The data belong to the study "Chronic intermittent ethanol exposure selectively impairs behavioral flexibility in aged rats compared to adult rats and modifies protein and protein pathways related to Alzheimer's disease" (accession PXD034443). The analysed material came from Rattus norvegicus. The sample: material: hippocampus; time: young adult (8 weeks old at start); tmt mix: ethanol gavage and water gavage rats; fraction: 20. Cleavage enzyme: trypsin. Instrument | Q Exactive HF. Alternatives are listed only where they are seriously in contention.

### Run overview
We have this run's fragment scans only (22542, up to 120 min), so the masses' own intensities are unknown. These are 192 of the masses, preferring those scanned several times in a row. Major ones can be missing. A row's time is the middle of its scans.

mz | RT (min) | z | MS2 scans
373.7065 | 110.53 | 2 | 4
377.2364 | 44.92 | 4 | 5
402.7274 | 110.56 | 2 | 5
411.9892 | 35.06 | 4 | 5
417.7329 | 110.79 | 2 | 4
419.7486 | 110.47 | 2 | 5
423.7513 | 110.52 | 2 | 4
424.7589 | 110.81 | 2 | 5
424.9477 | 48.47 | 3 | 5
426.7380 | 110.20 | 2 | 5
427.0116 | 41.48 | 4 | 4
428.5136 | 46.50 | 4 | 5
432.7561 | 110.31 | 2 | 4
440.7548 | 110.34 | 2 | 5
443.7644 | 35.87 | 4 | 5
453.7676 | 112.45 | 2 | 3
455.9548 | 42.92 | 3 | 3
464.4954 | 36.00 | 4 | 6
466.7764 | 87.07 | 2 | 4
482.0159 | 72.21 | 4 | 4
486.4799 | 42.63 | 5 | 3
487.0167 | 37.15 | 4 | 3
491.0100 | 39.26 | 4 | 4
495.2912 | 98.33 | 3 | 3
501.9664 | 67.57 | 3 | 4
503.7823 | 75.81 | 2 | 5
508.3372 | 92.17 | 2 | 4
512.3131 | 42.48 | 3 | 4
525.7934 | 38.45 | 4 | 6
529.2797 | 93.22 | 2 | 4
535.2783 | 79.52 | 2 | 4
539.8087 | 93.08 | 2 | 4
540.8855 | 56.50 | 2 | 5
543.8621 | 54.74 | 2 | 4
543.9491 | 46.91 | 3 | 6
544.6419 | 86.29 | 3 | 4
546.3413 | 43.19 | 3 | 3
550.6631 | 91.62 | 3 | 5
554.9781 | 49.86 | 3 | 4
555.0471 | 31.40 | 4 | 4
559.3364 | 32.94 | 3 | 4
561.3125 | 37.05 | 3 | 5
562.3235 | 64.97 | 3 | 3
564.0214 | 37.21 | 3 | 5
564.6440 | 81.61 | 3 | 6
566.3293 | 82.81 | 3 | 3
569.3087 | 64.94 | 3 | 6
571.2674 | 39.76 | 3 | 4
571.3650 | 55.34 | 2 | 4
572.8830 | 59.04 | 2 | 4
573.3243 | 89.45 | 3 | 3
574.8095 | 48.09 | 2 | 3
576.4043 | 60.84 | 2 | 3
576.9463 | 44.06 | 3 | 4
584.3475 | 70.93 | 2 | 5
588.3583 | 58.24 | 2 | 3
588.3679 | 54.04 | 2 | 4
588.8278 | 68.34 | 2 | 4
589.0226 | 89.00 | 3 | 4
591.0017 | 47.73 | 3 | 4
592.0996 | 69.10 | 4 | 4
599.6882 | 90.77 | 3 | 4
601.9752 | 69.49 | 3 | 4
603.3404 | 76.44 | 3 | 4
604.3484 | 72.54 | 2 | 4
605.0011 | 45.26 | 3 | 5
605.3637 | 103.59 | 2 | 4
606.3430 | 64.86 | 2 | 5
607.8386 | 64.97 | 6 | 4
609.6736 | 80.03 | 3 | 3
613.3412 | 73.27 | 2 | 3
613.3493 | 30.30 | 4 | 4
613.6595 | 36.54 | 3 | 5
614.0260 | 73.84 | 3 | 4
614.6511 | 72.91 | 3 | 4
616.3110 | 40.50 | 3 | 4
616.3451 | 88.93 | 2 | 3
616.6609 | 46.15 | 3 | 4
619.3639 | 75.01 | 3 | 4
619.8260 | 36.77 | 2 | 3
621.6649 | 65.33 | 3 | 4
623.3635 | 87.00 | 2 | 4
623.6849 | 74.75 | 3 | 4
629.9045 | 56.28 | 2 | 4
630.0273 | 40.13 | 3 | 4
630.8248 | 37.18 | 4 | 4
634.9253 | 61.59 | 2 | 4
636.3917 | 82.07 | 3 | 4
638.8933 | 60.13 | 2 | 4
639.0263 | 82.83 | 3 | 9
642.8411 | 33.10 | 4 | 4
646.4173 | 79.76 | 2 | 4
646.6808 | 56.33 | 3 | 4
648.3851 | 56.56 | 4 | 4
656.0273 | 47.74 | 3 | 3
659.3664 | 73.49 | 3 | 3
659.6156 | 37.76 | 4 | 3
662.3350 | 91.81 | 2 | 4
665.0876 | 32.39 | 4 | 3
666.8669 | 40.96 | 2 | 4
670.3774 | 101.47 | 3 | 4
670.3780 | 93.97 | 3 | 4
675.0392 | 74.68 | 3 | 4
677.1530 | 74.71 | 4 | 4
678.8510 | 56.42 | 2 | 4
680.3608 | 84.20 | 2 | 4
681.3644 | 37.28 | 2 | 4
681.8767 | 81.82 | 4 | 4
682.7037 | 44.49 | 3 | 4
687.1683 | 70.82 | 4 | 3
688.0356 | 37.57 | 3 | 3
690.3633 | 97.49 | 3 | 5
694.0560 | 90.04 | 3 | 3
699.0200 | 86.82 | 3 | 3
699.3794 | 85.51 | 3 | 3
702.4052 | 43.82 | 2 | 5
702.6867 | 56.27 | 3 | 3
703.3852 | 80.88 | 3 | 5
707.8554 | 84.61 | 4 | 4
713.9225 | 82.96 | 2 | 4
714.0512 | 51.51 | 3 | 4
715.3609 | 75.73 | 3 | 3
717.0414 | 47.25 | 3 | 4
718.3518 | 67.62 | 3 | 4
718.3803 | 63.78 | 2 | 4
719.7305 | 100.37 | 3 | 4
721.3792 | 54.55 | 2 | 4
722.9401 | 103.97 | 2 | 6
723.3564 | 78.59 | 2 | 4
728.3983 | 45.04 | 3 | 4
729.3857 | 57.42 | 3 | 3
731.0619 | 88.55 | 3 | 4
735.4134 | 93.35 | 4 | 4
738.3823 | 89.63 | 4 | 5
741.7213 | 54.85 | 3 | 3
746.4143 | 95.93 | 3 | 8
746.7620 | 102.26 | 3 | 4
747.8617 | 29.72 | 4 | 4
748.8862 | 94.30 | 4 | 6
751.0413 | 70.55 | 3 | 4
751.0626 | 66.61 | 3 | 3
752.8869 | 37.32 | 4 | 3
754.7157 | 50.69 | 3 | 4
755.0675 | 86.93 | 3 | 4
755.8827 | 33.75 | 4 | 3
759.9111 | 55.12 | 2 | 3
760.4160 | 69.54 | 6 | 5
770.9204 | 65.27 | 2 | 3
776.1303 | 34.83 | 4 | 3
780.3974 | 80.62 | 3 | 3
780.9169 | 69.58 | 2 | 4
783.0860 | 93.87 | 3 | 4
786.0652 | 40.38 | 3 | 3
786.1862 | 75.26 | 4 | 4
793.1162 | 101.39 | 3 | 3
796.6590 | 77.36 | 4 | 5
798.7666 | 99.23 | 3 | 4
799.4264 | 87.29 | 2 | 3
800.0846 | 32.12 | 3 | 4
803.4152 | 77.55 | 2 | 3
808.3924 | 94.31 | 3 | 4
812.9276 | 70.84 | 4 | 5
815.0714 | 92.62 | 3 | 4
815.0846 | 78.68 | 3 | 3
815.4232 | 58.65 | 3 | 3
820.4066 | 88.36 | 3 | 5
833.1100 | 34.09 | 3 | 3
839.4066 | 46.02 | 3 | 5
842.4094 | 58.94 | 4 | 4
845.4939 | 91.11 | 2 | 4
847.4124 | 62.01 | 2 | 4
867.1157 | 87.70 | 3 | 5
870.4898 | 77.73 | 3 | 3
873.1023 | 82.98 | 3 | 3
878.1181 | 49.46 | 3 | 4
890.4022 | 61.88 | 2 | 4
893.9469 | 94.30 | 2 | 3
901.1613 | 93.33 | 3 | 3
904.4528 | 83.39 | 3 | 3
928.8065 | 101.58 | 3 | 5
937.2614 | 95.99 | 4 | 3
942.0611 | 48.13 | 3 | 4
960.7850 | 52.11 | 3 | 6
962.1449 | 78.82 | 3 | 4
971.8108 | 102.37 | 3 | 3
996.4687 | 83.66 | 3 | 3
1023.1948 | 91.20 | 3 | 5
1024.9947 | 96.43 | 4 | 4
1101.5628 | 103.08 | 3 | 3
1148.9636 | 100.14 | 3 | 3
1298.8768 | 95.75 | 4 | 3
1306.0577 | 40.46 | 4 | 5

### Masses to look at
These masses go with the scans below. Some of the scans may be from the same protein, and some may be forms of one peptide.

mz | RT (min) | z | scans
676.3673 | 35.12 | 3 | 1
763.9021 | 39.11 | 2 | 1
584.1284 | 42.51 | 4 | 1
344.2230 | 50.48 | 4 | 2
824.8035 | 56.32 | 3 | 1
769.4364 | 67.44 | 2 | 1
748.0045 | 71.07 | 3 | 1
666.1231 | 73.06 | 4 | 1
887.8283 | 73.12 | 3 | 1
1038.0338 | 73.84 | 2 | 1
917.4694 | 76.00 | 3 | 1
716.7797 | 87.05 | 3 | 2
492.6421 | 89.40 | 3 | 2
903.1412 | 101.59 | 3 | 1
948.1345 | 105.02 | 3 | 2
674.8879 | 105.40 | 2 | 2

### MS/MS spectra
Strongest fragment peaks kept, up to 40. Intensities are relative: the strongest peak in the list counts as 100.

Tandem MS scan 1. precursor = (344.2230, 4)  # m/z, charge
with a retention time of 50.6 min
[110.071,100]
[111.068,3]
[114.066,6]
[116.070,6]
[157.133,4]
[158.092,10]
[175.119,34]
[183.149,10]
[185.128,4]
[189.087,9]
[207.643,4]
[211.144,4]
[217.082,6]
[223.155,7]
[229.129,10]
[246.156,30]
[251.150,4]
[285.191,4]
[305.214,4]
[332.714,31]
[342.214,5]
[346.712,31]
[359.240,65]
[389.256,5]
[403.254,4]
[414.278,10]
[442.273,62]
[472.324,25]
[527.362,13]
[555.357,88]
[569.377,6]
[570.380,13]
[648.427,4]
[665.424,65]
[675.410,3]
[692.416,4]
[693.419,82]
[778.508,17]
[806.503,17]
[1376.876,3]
Marked peaks: y1 at 175.119, y2 at 246.156, y3 at 359.240, y4 at 472.324, y5 at 569.377, y5++ at 285.191, b1 at 442.273, b2 at 555.357, b3 at 692.416, b3++ at 346.712, b4++ at 403.254, y1-NH3 at 158.092, y2-NH3 at 229.129, y3-NH3 at 342.214, a1 at 414.278, a2 at 527.362, int(LA-CO) at 157.133, int(IP-CO) at 183.149, int(LA) at 185.128, int(IP) at 211.144, int(IH-CO) at 223.155, int(IH) at 251.150, Imm-H at 110.071, cleaved tag at 305.214
Peptide: [+304.2071]-HIHIPLLAR
Confidence: near certain, 99%
Runners-up: none
From: Retinol dehydrogenase 14 (Rdh14, A6HAN7)

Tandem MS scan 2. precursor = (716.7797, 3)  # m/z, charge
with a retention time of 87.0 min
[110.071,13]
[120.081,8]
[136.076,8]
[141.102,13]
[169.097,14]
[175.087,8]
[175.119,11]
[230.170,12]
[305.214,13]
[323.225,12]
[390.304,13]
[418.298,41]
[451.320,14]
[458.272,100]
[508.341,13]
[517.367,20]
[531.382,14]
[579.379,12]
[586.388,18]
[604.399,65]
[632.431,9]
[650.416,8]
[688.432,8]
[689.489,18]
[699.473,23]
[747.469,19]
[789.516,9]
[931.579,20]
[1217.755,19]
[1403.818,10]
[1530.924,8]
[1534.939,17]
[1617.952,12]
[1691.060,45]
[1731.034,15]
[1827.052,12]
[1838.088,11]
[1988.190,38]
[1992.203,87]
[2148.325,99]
Marked peaks: y1 at 175.119, y4 at 458.272, y8 at 1217.755, y10 at 1403.818, y12 at 1617.952, y13 at 1731.034, b1 at 418.298, b2 at 531.382, b3 at 632.431, b6 at 931.579, b10 at 1691.060, a1 at 390.304, parent at 2148.325, cleaved tag at 305.214
Peptide: [+304.2071]-IITLADIVK[+304.2071]DPVSR
Confidence: near certain, 99%
Runners-up: none
From: Casein kinase II subunit alpha (Csnk2a1, P19139)

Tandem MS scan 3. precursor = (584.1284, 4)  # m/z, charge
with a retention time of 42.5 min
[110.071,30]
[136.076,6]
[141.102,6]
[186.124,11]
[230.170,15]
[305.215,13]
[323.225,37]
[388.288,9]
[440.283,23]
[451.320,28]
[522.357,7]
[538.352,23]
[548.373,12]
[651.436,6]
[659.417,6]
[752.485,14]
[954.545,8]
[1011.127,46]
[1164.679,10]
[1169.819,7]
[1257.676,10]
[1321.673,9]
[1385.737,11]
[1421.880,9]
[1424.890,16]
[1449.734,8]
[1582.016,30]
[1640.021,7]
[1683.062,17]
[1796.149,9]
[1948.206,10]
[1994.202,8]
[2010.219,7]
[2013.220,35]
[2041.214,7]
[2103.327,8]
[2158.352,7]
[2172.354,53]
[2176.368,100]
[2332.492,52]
Marked peaks: y1 at 451.320, y2 at 538.352, y3 at 651.436, y4 at 752.485, y6 at 954.545, y8 at 1164.679, b2 at 1169.819, b6 at 1582.016, b7 at 1683.062, b8 at 1796.149, cleaved tag at 305.215
Peptide: [+304.2071]-K[+304.2071]K[+304.2071]PISDTISK[+304.2071]
Confidence: near certain, 99%
Runners-up: none
From: Formin 2 (Fmn2, A0A8I6AUE2)

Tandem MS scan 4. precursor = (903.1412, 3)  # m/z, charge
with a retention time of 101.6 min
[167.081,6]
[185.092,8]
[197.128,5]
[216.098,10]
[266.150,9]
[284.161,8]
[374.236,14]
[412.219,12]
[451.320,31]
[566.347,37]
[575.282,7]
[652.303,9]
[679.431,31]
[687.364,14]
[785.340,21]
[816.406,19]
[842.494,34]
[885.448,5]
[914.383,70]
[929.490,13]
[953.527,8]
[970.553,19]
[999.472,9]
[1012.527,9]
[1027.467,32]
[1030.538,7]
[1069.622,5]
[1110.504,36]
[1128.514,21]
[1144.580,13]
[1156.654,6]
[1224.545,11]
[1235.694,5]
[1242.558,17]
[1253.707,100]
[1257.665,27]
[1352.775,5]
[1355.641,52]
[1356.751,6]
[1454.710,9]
Marked peaks: y1 at 451.320, y2 at 566.347, y3 at 679.431, y4 at 842.494, y5 at 970.553, y6 at 1069.622, y7 at 1156.654, y8 at 1253.707, y9 at 1352.775, b4 at 785.340, b5 at 914.383, b6 at 1027.467, b7 at 1128.514, b8 at 1242.558, b9 at 1355.641, b10 at 1454.710, y5-NH3 at 953.527, y8-H2O at 1235.694, b3-H2O at 652.303, b4-H3PO4 at 687.364, b5-H3PO4 at 816.406, b6-H3PO4 at 929.490, b7-H3PO4 at 1030.538, b7-H2O at 1110.504, b8-H3PO4 at 1144.580, b8-H2O at 1224.545, b9-H3PO4 at 1257.665, a6 at 999.472, int(PS-H2O) at 167.081, int(PS) at 185.092, int(VP) at 197.128, int(TN) at 216.098, int(VPS-H2O) at 266.150, int(VPS) at 284.161, int(PSVQ) at 412.219, int(PSVQY) at 575.282
Peptide: [+304.2071]-S[+79.9663]PTDEITNLVPSVQYLDK[+304.2071]
Confidence: near certain, 98%
Runners-up: none
From: Adenylate cyclase type 9 (Adcy9, M0R5U4)

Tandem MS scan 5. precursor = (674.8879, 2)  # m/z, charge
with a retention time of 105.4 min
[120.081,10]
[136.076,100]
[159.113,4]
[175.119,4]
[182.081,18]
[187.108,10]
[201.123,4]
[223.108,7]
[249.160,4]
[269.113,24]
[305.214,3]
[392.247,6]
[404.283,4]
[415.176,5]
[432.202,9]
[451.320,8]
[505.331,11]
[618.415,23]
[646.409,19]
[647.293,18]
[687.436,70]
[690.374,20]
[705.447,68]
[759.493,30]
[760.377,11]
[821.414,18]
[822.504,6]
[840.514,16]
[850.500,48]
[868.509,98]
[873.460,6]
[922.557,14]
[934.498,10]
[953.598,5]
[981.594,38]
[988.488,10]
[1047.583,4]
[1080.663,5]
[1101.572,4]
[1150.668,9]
Marked peaks: y1 at 182.081, y2 at 269.113, b1 at 392.247, b2 at 505.331, b3 at 618.415, b4 at 705.447, b5 at 868.509, b6 at 981.594, b7 at 1080.663, b4-H2O at 687.436, b5-H2O at 850.500, a5 at 840.514, a6 at 953.598, int(VS-CO) at 159.113, int(VS) at 187.108, int(LS) at 201.123, Imm-Y at 136.076, cleaved tag at 305.214
Peptide: [+304.2071]-SLLSYIVSY
Confidence: near certain, 99%
Runners-up: none
From: Formin 2 (Fmn2, A0A8I6AUE2)

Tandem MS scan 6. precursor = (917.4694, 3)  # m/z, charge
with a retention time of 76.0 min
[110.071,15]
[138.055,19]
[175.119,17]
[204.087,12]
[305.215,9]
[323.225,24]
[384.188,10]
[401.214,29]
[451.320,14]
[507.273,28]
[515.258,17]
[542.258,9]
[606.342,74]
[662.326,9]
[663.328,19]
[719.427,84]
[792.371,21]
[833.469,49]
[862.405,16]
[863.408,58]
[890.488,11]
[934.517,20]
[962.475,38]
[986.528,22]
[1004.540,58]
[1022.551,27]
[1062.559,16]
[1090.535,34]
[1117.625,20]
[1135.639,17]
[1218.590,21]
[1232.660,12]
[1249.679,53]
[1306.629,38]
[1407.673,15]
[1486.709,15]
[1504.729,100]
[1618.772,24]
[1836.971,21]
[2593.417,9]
Marked peaks: y1 at 175.119, y3 at 401.214, y4 at 515.258, y5 at 662.326, y7 at 862.405, b2 at 507.273, b3 at 606.342, b4 at 719.427, b5 at 833.469, b6 at 934.517, y3-NH3 at 384.188, int(PTSQQ) at 542.258, cleaved tag at 305.215
Peptide: [+304.2071]-SDVLNTSLNPTSQQVAEFNPER
Confidence: very likely, 90%
Runners-up: none
From: Receptor-type tyrosine-protein phosphatase zeta (Ptprz1, Q62656)

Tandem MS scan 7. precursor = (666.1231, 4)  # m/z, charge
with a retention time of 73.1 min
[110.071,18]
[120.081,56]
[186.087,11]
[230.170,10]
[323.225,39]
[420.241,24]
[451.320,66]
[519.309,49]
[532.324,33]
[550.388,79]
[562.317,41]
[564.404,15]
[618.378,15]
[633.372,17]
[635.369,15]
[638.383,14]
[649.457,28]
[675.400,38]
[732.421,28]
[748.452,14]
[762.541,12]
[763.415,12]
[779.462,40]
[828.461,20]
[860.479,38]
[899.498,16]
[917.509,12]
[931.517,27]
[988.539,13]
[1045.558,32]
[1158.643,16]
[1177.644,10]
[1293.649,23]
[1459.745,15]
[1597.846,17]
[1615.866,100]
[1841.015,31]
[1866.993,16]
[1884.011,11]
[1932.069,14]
Marked peaks: y1 at 451.320, y2 at 550.388, y3 at 649.457, y4 at 762.541, b2 at 562.317, b3 at 675.400, b4 at 732.421, b5 at 860.479, b6 at 931.517, b7 at 988.539, b8 at 1045.558, b9 at 1158.643, y14-H2O++ at 828.461, int(GQ) at 186.087
Peptide: [+304.2071]-QELGQAGGLGPDATDGQLVVK[+304.2071]
Confidence: near certain, 99%
Runners-up: none
From: Retinol dehydrogenase 14 (Rdh14, A6HAN7)

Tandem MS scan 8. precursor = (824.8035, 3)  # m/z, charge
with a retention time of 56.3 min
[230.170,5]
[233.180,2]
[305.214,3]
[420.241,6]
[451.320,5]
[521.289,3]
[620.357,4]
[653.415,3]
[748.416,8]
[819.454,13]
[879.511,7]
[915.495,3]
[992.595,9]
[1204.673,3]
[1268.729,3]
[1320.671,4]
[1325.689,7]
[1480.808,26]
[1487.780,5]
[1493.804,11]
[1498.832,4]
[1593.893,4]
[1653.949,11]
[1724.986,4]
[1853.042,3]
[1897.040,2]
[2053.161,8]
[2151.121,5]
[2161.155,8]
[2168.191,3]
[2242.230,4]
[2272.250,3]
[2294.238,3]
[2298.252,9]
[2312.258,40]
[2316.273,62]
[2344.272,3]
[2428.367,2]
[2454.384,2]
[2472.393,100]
Marked peaks: y1 at 451.320, y3 at 653.415, y5 at 879.511, y6 at 992.595, y8 at 1204.673, y12 at 1653.949, y13 at 1724.986, y14 at 1853.042, y16 at 2053.161, b1 at 420.241, b2 at 521.289, b3 at 620.357, b4 at 748.416, b5 at 819.454, b9 at 1268.729, b11 at 1480.808, b12 at 1593.893, parent at 2472.393, cleaved tag at 305.214
Peptide: [+304.2071]-DTVQAPPVRPDLPETTK[+304.2071]
Confidence: near certain, 99%
Runners-up: none
From: Formin 2 (Fmn2, A0A8I6AUE2)

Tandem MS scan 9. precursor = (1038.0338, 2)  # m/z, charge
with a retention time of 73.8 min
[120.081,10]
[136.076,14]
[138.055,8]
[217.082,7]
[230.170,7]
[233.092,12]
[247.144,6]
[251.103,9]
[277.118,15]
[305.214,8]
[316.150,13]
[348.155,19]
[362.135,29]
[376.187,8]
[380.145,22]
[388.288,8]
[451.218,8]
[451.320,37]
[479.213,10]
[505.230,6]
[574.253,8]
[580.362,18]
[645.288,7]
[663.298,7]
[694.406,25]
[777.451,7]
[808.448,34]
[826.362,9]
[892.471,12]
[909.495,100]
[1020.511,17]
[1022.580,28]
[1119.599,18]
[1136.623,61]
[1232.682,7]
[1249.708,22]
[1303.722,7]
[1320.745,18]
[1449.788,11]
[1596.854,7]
Marked peaks: y1 at 451.320, y2 at 580.362, y3 at 694.406, y4 at 808.448, y5 at 909.495, y6 at 1022.580, y7 at 1136.623, y8 at 1249.708, y9 at 1320.745, y10 at 1449.788, y11 at 1596.854, b2 at 251.103, b3 at 380.145, b4 at 479.213, b7 at 826.362, y5-NH3 at 892.471, y7-NH3 at 1119.599, y8-NH3 at 1232.682, y9-NH3 at 1303.722, b2-H2O at 233.092, b3-H2O at 362.135, a4 at 451.218, int(SE) at 217.082, int(VF) at 247.144, int(FE) at 277.118, int(SEV) at 316.150, int(FEA) at 348.155, int(EVF) at 376.187, int(EVFE) at 505.230, Imm-F at 120.081, Imm-Y at 136.076, cleaved tag at 305.214
Peptide: YSEVFEAINITNNEK[+304.2071]
Confidence: near certain, 99%
Runners-up: none
From: Casein kinase II subunit alpha (Csnk2a1, P19139)

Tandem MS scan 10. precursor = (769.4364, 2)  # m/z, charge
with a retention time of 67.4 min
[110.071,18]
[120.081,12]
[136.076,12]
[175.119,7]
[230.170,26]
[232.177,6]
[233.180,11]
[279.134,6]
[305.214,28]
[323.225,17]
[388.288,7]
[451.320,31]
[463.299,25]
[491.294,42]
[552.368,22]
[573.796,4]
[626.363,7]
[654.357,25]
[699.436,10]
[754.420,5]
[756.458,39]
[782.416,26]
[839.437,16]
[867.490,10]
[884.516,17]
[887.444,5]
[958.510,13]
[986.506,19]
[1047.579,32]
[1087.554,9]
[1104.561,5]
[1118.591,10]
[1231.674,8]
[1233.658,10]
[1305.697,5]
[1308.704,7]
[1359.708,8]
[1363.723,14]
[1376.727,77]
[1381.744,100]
Marked peaks: y1 at 451.320, y2 at 552.368, y3 at 699.436, y4 at 756.458, y5 at 884.516, y6 at 1047.579, b1 at 491.294, b2 at 654.357, b3 at 782.416, b4 at 839.437, b5 at 986.506, b6 at 1087.554, y5-NH3 at 867.490, a1 at 463.299, a2 at 626.363, a3 at 754.420, a5 at 958.510, Imm-F at 120.081, Imm-Y at 136.076, cleaved tag at 305.214
Peptide: [+304.2071]-WYQGFTK[+304.2071]
Confidence: near certain, 99%
Runners-up: none
From: Mitochondrial ribosomal protein S30 (Mrps30, A0A8I6AUY4)

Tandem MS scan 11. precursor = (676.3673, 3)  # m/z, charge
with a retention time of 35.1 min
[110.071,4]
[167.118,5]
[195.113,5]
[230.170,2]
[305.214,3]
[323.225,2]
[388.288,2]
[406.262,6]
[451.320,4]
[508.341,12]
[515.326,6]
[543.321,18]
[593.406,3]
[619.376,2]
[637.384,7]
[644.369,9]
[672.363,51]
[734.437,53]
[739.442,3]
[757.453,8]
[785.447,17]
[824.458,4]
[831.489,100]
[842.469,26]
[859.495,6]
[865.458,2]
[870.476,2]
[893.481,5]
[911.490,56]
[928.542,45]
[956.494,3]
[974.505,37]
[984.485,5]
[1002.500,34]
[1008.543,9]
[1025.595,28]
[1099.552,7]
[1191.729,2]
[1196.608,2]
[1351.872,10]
Marked peaks: y1 at 451.320, y2 at 508.341, y3 at 637.384, y4 at 734.437, y5 at 831.489, y6 at 928.542, y7 at 1025.595, b1 at 406.262, b2 at 543.321, b3 at 672.363, b4 at 785.447, b5 at 842.469, b6 at 1002.500, b7 at 1099.552, b8 at 1196.608, y3-H2O at 619.376, b5-H2O at 824.458, b6-H2O at 984.485, a2 at 515.326, a3 at 644.369, a4 at 757.453, a6 at 974.505, int(PP-CO) at 167.118, int(PP) at 195.113, Imm-H at 110.071, cleaved tag at 305.214
Peptide: [+304.2071]-THEIGC[+57.0215]PPPPEGK[+304.2071]
Confidence: near certain, 99%
Runners-up: none
From: Histidine-rich glycoprotein (Hrgl1, A6JS41)

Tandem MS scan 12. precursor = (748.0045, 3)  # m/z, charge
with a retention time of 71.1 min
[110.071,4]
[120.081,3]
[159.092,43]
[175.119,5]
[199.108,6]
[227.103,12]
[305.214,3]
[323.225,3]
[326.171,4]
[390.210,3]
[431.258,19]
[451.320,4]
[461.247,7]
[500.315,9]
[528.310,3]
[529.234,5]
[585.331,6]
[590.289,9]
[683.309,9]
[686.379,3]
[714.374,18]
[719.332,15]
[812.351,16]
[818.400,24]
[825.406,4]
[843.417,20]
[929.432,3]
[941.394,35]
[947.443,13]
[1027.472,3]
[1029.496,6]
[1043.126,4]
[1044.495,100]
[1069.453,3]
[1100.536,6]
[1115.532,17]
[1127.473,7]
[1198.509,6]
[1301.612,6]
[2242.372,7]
Marked peaks: y1 at 175.119, y3 at 390.210, y4 at 461.247, y5 at 590.289, y6 at 719.332, y7 at 818.400, y8 at 947.443, y9 at 1044.495, y10 at 1115.532, y11 at 1301.612, b2 at 529.234, b4 at 683.309, b5 at 812.351, b6 at 941.394, b7 at 1127.473, b8 at 1198.509, y8-H2O at 929.432, y9-NH3 at 1027.472, b2-H3PO4 at 431.258, b3-H3PO4 at 528.310, b4-H3PO4 at 585.331, b5-H3PO4 at 714.374, b6-H3PO4 at 843.417, b7-H3PO4 at 1029.496, b8-H3PO4 at 1100.536, int(PE-CO) at 199.108, int(PE) at 227.103, int(PEV) at 326.171, Imm-W at 159.092, cleaved tag at 305.214
Peptide: [+304.2071]-GS[+79.9663]PGEEWAPEVEEASQR
Confidence: near certain, 98%
Runners-up: none
From: Formin 2 (Fmn2, A0A8I6AUE2)

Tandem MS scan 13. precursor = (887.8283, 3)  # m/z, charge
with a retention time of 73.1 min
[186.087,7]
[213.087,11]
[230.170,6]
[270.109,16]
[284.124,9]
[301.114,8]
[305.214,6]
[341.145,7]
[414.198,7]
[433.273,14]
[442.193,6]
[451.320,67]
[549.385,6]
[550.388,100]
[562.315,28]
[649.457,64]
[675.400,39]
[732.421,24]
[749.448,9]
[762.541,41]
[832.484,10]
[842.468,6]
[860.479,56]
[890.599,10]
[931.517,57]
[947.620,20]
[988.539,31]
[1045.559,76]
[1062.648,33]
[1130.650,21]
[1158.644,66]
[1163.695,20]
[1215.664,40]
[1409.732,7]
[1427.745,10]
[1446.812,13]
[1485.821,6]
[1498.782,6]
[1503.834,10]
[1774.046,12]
The same neutral mass as scan 7, at another charge and at about the same time. Shared peaks include that scan's b6, b7, b8, b9, y1, y2, y3 and y4.
Marked peaks: y1 at 451.320, y2 at 550.388, y3 at 649.457, y4 at 762.541, y5 at 890.599, y6 at 947.620, y7 at 1062.648, y8 at 1163.695, y11 at 1446.812, y12 at 1503.834, b1 at 433.273, b2 at 562.315, b3 at 675.400, b4 at 732.421, b5 at 860.479, b6 at 931.517, b7 at 988.539, b8 at 1045.559, b9 at 1158.644, b10 at 1215.664, b12 at 1427.745, b13 at 1498.782, y12-H2O at 1485.821, b5-H2O at 842.468, b12-H2O at 1409.732, a5 at 832.484, a9 at 1130.650, int(GQ) at 186.087, int(PD) at 213.087, int(GPD) at 270.109, int(PDA) at 284.124, int(DGQ) at 301.114, int(GPDA) at 341.145, int(DGQL) at 414.198, cleaved tag at 305.214
Peptide: [+304.2071]-QELGQAGGLGPDATDGQLVVK[+304.2071]
Confidence: near certain, 99%
Runners-up: none
From: Retinol dehydrogenase 14 (Rdh14, A6HAN7)

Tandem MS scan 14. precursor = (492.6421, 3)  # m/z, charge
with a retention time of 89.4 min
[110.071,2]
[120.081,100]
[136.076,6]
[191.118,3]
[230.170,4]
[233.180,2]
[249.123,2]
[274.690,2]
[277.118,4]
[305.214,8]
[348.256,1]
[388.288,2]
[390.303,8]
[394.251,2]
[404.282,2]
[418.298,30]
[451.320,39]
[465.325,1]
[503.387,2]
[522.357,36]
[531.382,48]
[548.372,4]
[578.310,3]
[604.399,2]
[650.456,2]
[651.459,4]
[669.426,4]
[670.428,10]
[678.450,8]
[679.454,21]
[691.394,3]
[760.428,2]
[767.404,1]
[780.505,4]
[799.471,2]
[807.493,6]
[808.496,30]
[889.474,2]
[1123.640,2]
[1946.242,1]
Marked peaks: y1 at 451.320, y2 at 522.357, y3 at 669.426, b1 at 418.298, b2 at 531.382, b3 at 678.450, b4 at 807.493, a1 at 390.303, a2 at 503.387, a3 at 650.456, int(FE-CO) at 249.123, int(FE) at 277.118, Imm-F at 120.081, cleaved tag at 305.214
Peptide: [+304.2071]-ILFEFAK[+304.2071]
Confidence: near certain, 99%
Runners-up: none
From: Adenylate cyclase type 9 (Adcy9, M0R5U4)

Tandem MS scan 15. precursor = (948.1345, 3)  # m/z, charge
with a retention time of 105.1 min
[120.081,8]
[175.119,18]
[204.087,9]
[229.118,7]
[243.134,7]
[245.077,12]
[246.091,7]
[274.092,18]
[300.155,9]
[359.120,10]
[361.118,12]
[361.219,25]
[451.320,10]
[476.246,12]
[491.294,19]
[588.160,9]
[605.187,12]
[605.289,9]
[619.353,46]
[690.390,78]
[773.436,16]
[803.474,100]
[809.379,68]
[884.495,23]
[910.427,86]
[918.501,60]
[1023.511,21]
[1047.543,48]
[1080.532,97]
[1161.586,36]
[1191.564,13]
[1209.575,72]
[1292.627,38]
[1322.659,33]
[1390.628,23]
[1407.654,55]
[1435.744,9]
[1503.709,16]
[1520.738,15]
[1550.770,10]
Marked peaks: y1 at 175.119, y3 at 361.219, y4 at 476.246, y5 at 605.289, y7 at 809.379, y8 at 910.427, y9 at 1023.511, y10 at 1080.532, y11 at 1209.575, y12 at 1322.659, y13 at 1435.744, y14 at 1550.770, b1 at 491.294, b2 at 619.353, b3 at 690.390, b4 at 803.474, b5 at 918.501, b6 at 1047.543, b7 at 1161.586, b8 at 1292.627, b9 at 1407.654, b10 at 1520.738, y11-H2O at 1191.564, b9-NH3 at 1390.628, b10-NH3 at 1503.709, int(LD) at 229.118, int(LE) at 243.134, int(DE) at 245.077, int(NM) at 246.091, int(ALD) at 300.155, int(DEN) at 359.120, int(NMD) at 361.118, Imm-F at 120.081
Peptide: [+304.2071]-WQALDENMDLLEGITGFEDSVR
Confidence: near certain, 99%
Runners-up: none
From: Eukaryotic translation initiation factor 3 subunit K (Eif3k, A0A8I6AIB7)

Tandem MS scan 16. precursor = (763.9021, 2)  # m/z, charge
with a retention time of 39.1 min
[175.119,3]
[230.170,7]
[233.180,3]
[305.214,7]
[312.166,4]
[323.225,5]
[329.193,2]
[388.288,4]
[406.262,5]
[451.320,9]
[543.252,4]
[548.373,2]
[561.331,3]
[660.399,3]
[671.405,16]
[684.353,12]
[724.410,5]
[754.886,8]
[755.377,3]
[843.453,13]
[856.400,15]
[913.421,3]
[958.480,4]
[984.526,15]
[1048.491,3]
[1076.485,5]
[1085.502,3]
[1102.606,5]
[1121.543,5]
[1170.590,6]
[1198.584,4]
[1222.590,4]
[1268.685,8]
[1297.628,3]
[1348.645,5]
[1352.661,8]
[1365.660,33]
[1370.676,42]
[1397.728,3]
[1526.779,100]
Marked peaks: y1 at 451.320, y3 at 671.405, y5 at 843.453, y6 at 958.480, y7 at 1121.543, b1 at 406.262, b3 at 684.353, b5 at 856.400, b6 at 913.421, b7 at 1076.485, a7 at 1048.491, cleaved tag at 305.214
Peptide: [+304.2071]-TYDGDGYK[+304.2071]
Confidence: near certain, 99%
Runners-up: none
From: Diphosphoinositol polyphosphate phosphohydrolase 1 (Nudt3, Q566C7)

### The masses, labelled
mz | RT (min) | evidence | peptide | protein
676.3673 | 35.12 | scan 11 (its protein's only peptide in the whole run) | [+304.2071]-THEIGC[+57.0215]PPPPEGK[+304.2071] | Hrgl1 (rests on one peptide)
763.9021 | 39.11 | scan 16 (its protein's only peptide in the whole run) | [+304.2071]-TYDGDGYK[+304.2071] | Nudt3 (rests on one peptide)
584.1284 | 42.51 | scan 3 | [+304.2071]-K[+304.2071]K[+304.2071]PISDTISK[+304.2071] | Fmn2
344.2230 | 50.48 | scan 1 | [+304.2071]-HIHIPLLAR | Rdh14
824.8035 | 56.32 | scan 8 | [+304.2071]-DTVQAPPVRPDLPETTK[+304.2071] | Fmn2
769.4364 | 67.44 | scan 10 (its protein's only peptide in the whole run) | [+304.2071]-WYQGFTK[+304.2071] | Mrps30 (rests on one peptide)
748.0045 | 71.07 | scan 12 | [+304.2071]-GS[+79.9663]PGEEWAPEVEEASQR | Fmn2
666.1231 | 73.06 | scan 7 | [+304.2071]-QELGQAGGLGPDATDGQLVVK[+304.2071] | Rdh14
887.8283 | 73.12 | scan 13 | [+304.2071]-QELGQAGGLGPDATDGQLVVK[+304.2071] | Rdh14
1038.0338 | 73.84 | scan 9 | YSEVFEAINITNNEK[+304.2071] | Csnk2a1
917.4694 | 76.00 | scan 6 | [+304.2071]-SDVLNTSLNPTSQQVAEFNPER | Ptprz1
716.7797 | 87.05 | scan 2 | [+304.2071]-IITLADIVK[+304.2071]DPVSR | Csnk2a1
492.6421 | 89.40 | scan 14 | [+304.2071]-ILFEFAK[+304.2071] | Adcy9
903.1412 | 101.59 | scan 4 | [+304.2071]-S[+79.9663]PTDEITNLVPSVQYLDK[+304.2071] | Adcy9
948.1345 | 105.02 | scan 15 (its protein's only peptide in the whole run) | [+304.2071]-WQALDENMDLLEGITGFEDSVR | Eif3k (rests on one peptide)
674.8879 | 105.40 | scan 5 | [+304.2071]-SLLSYIVSY | Fmn2

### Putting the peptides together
- Scans 1, 7 and 13: 2 peptides of Retinol dehydrogenase 14 (Rdh14, A6HAN7). These scans cover residues 90-110 and 255-263 of its 334 residues.
- Scans 2 and 9: 2 peptides of Casein kinase II subunit alpha (Csnk2a1, P19139). These scans cover residues 50-64 and 94-107 of its 391 residues.
- Scans 3, 5, 8 and 12: 4 peptides of Formin 2 (Fmn2, A0A8I6AUE2). These scans cover residues 252-268, 345-361, 1211-1220 and 1403-1411 of its 1592 residues.
- Scans 4 and 14: 2 peptides of Adenylate cyclase type 9 (Adcy9, M0R5U4). These scans cover residues 1157-1163 and 1293-1310 of its 1373 residues.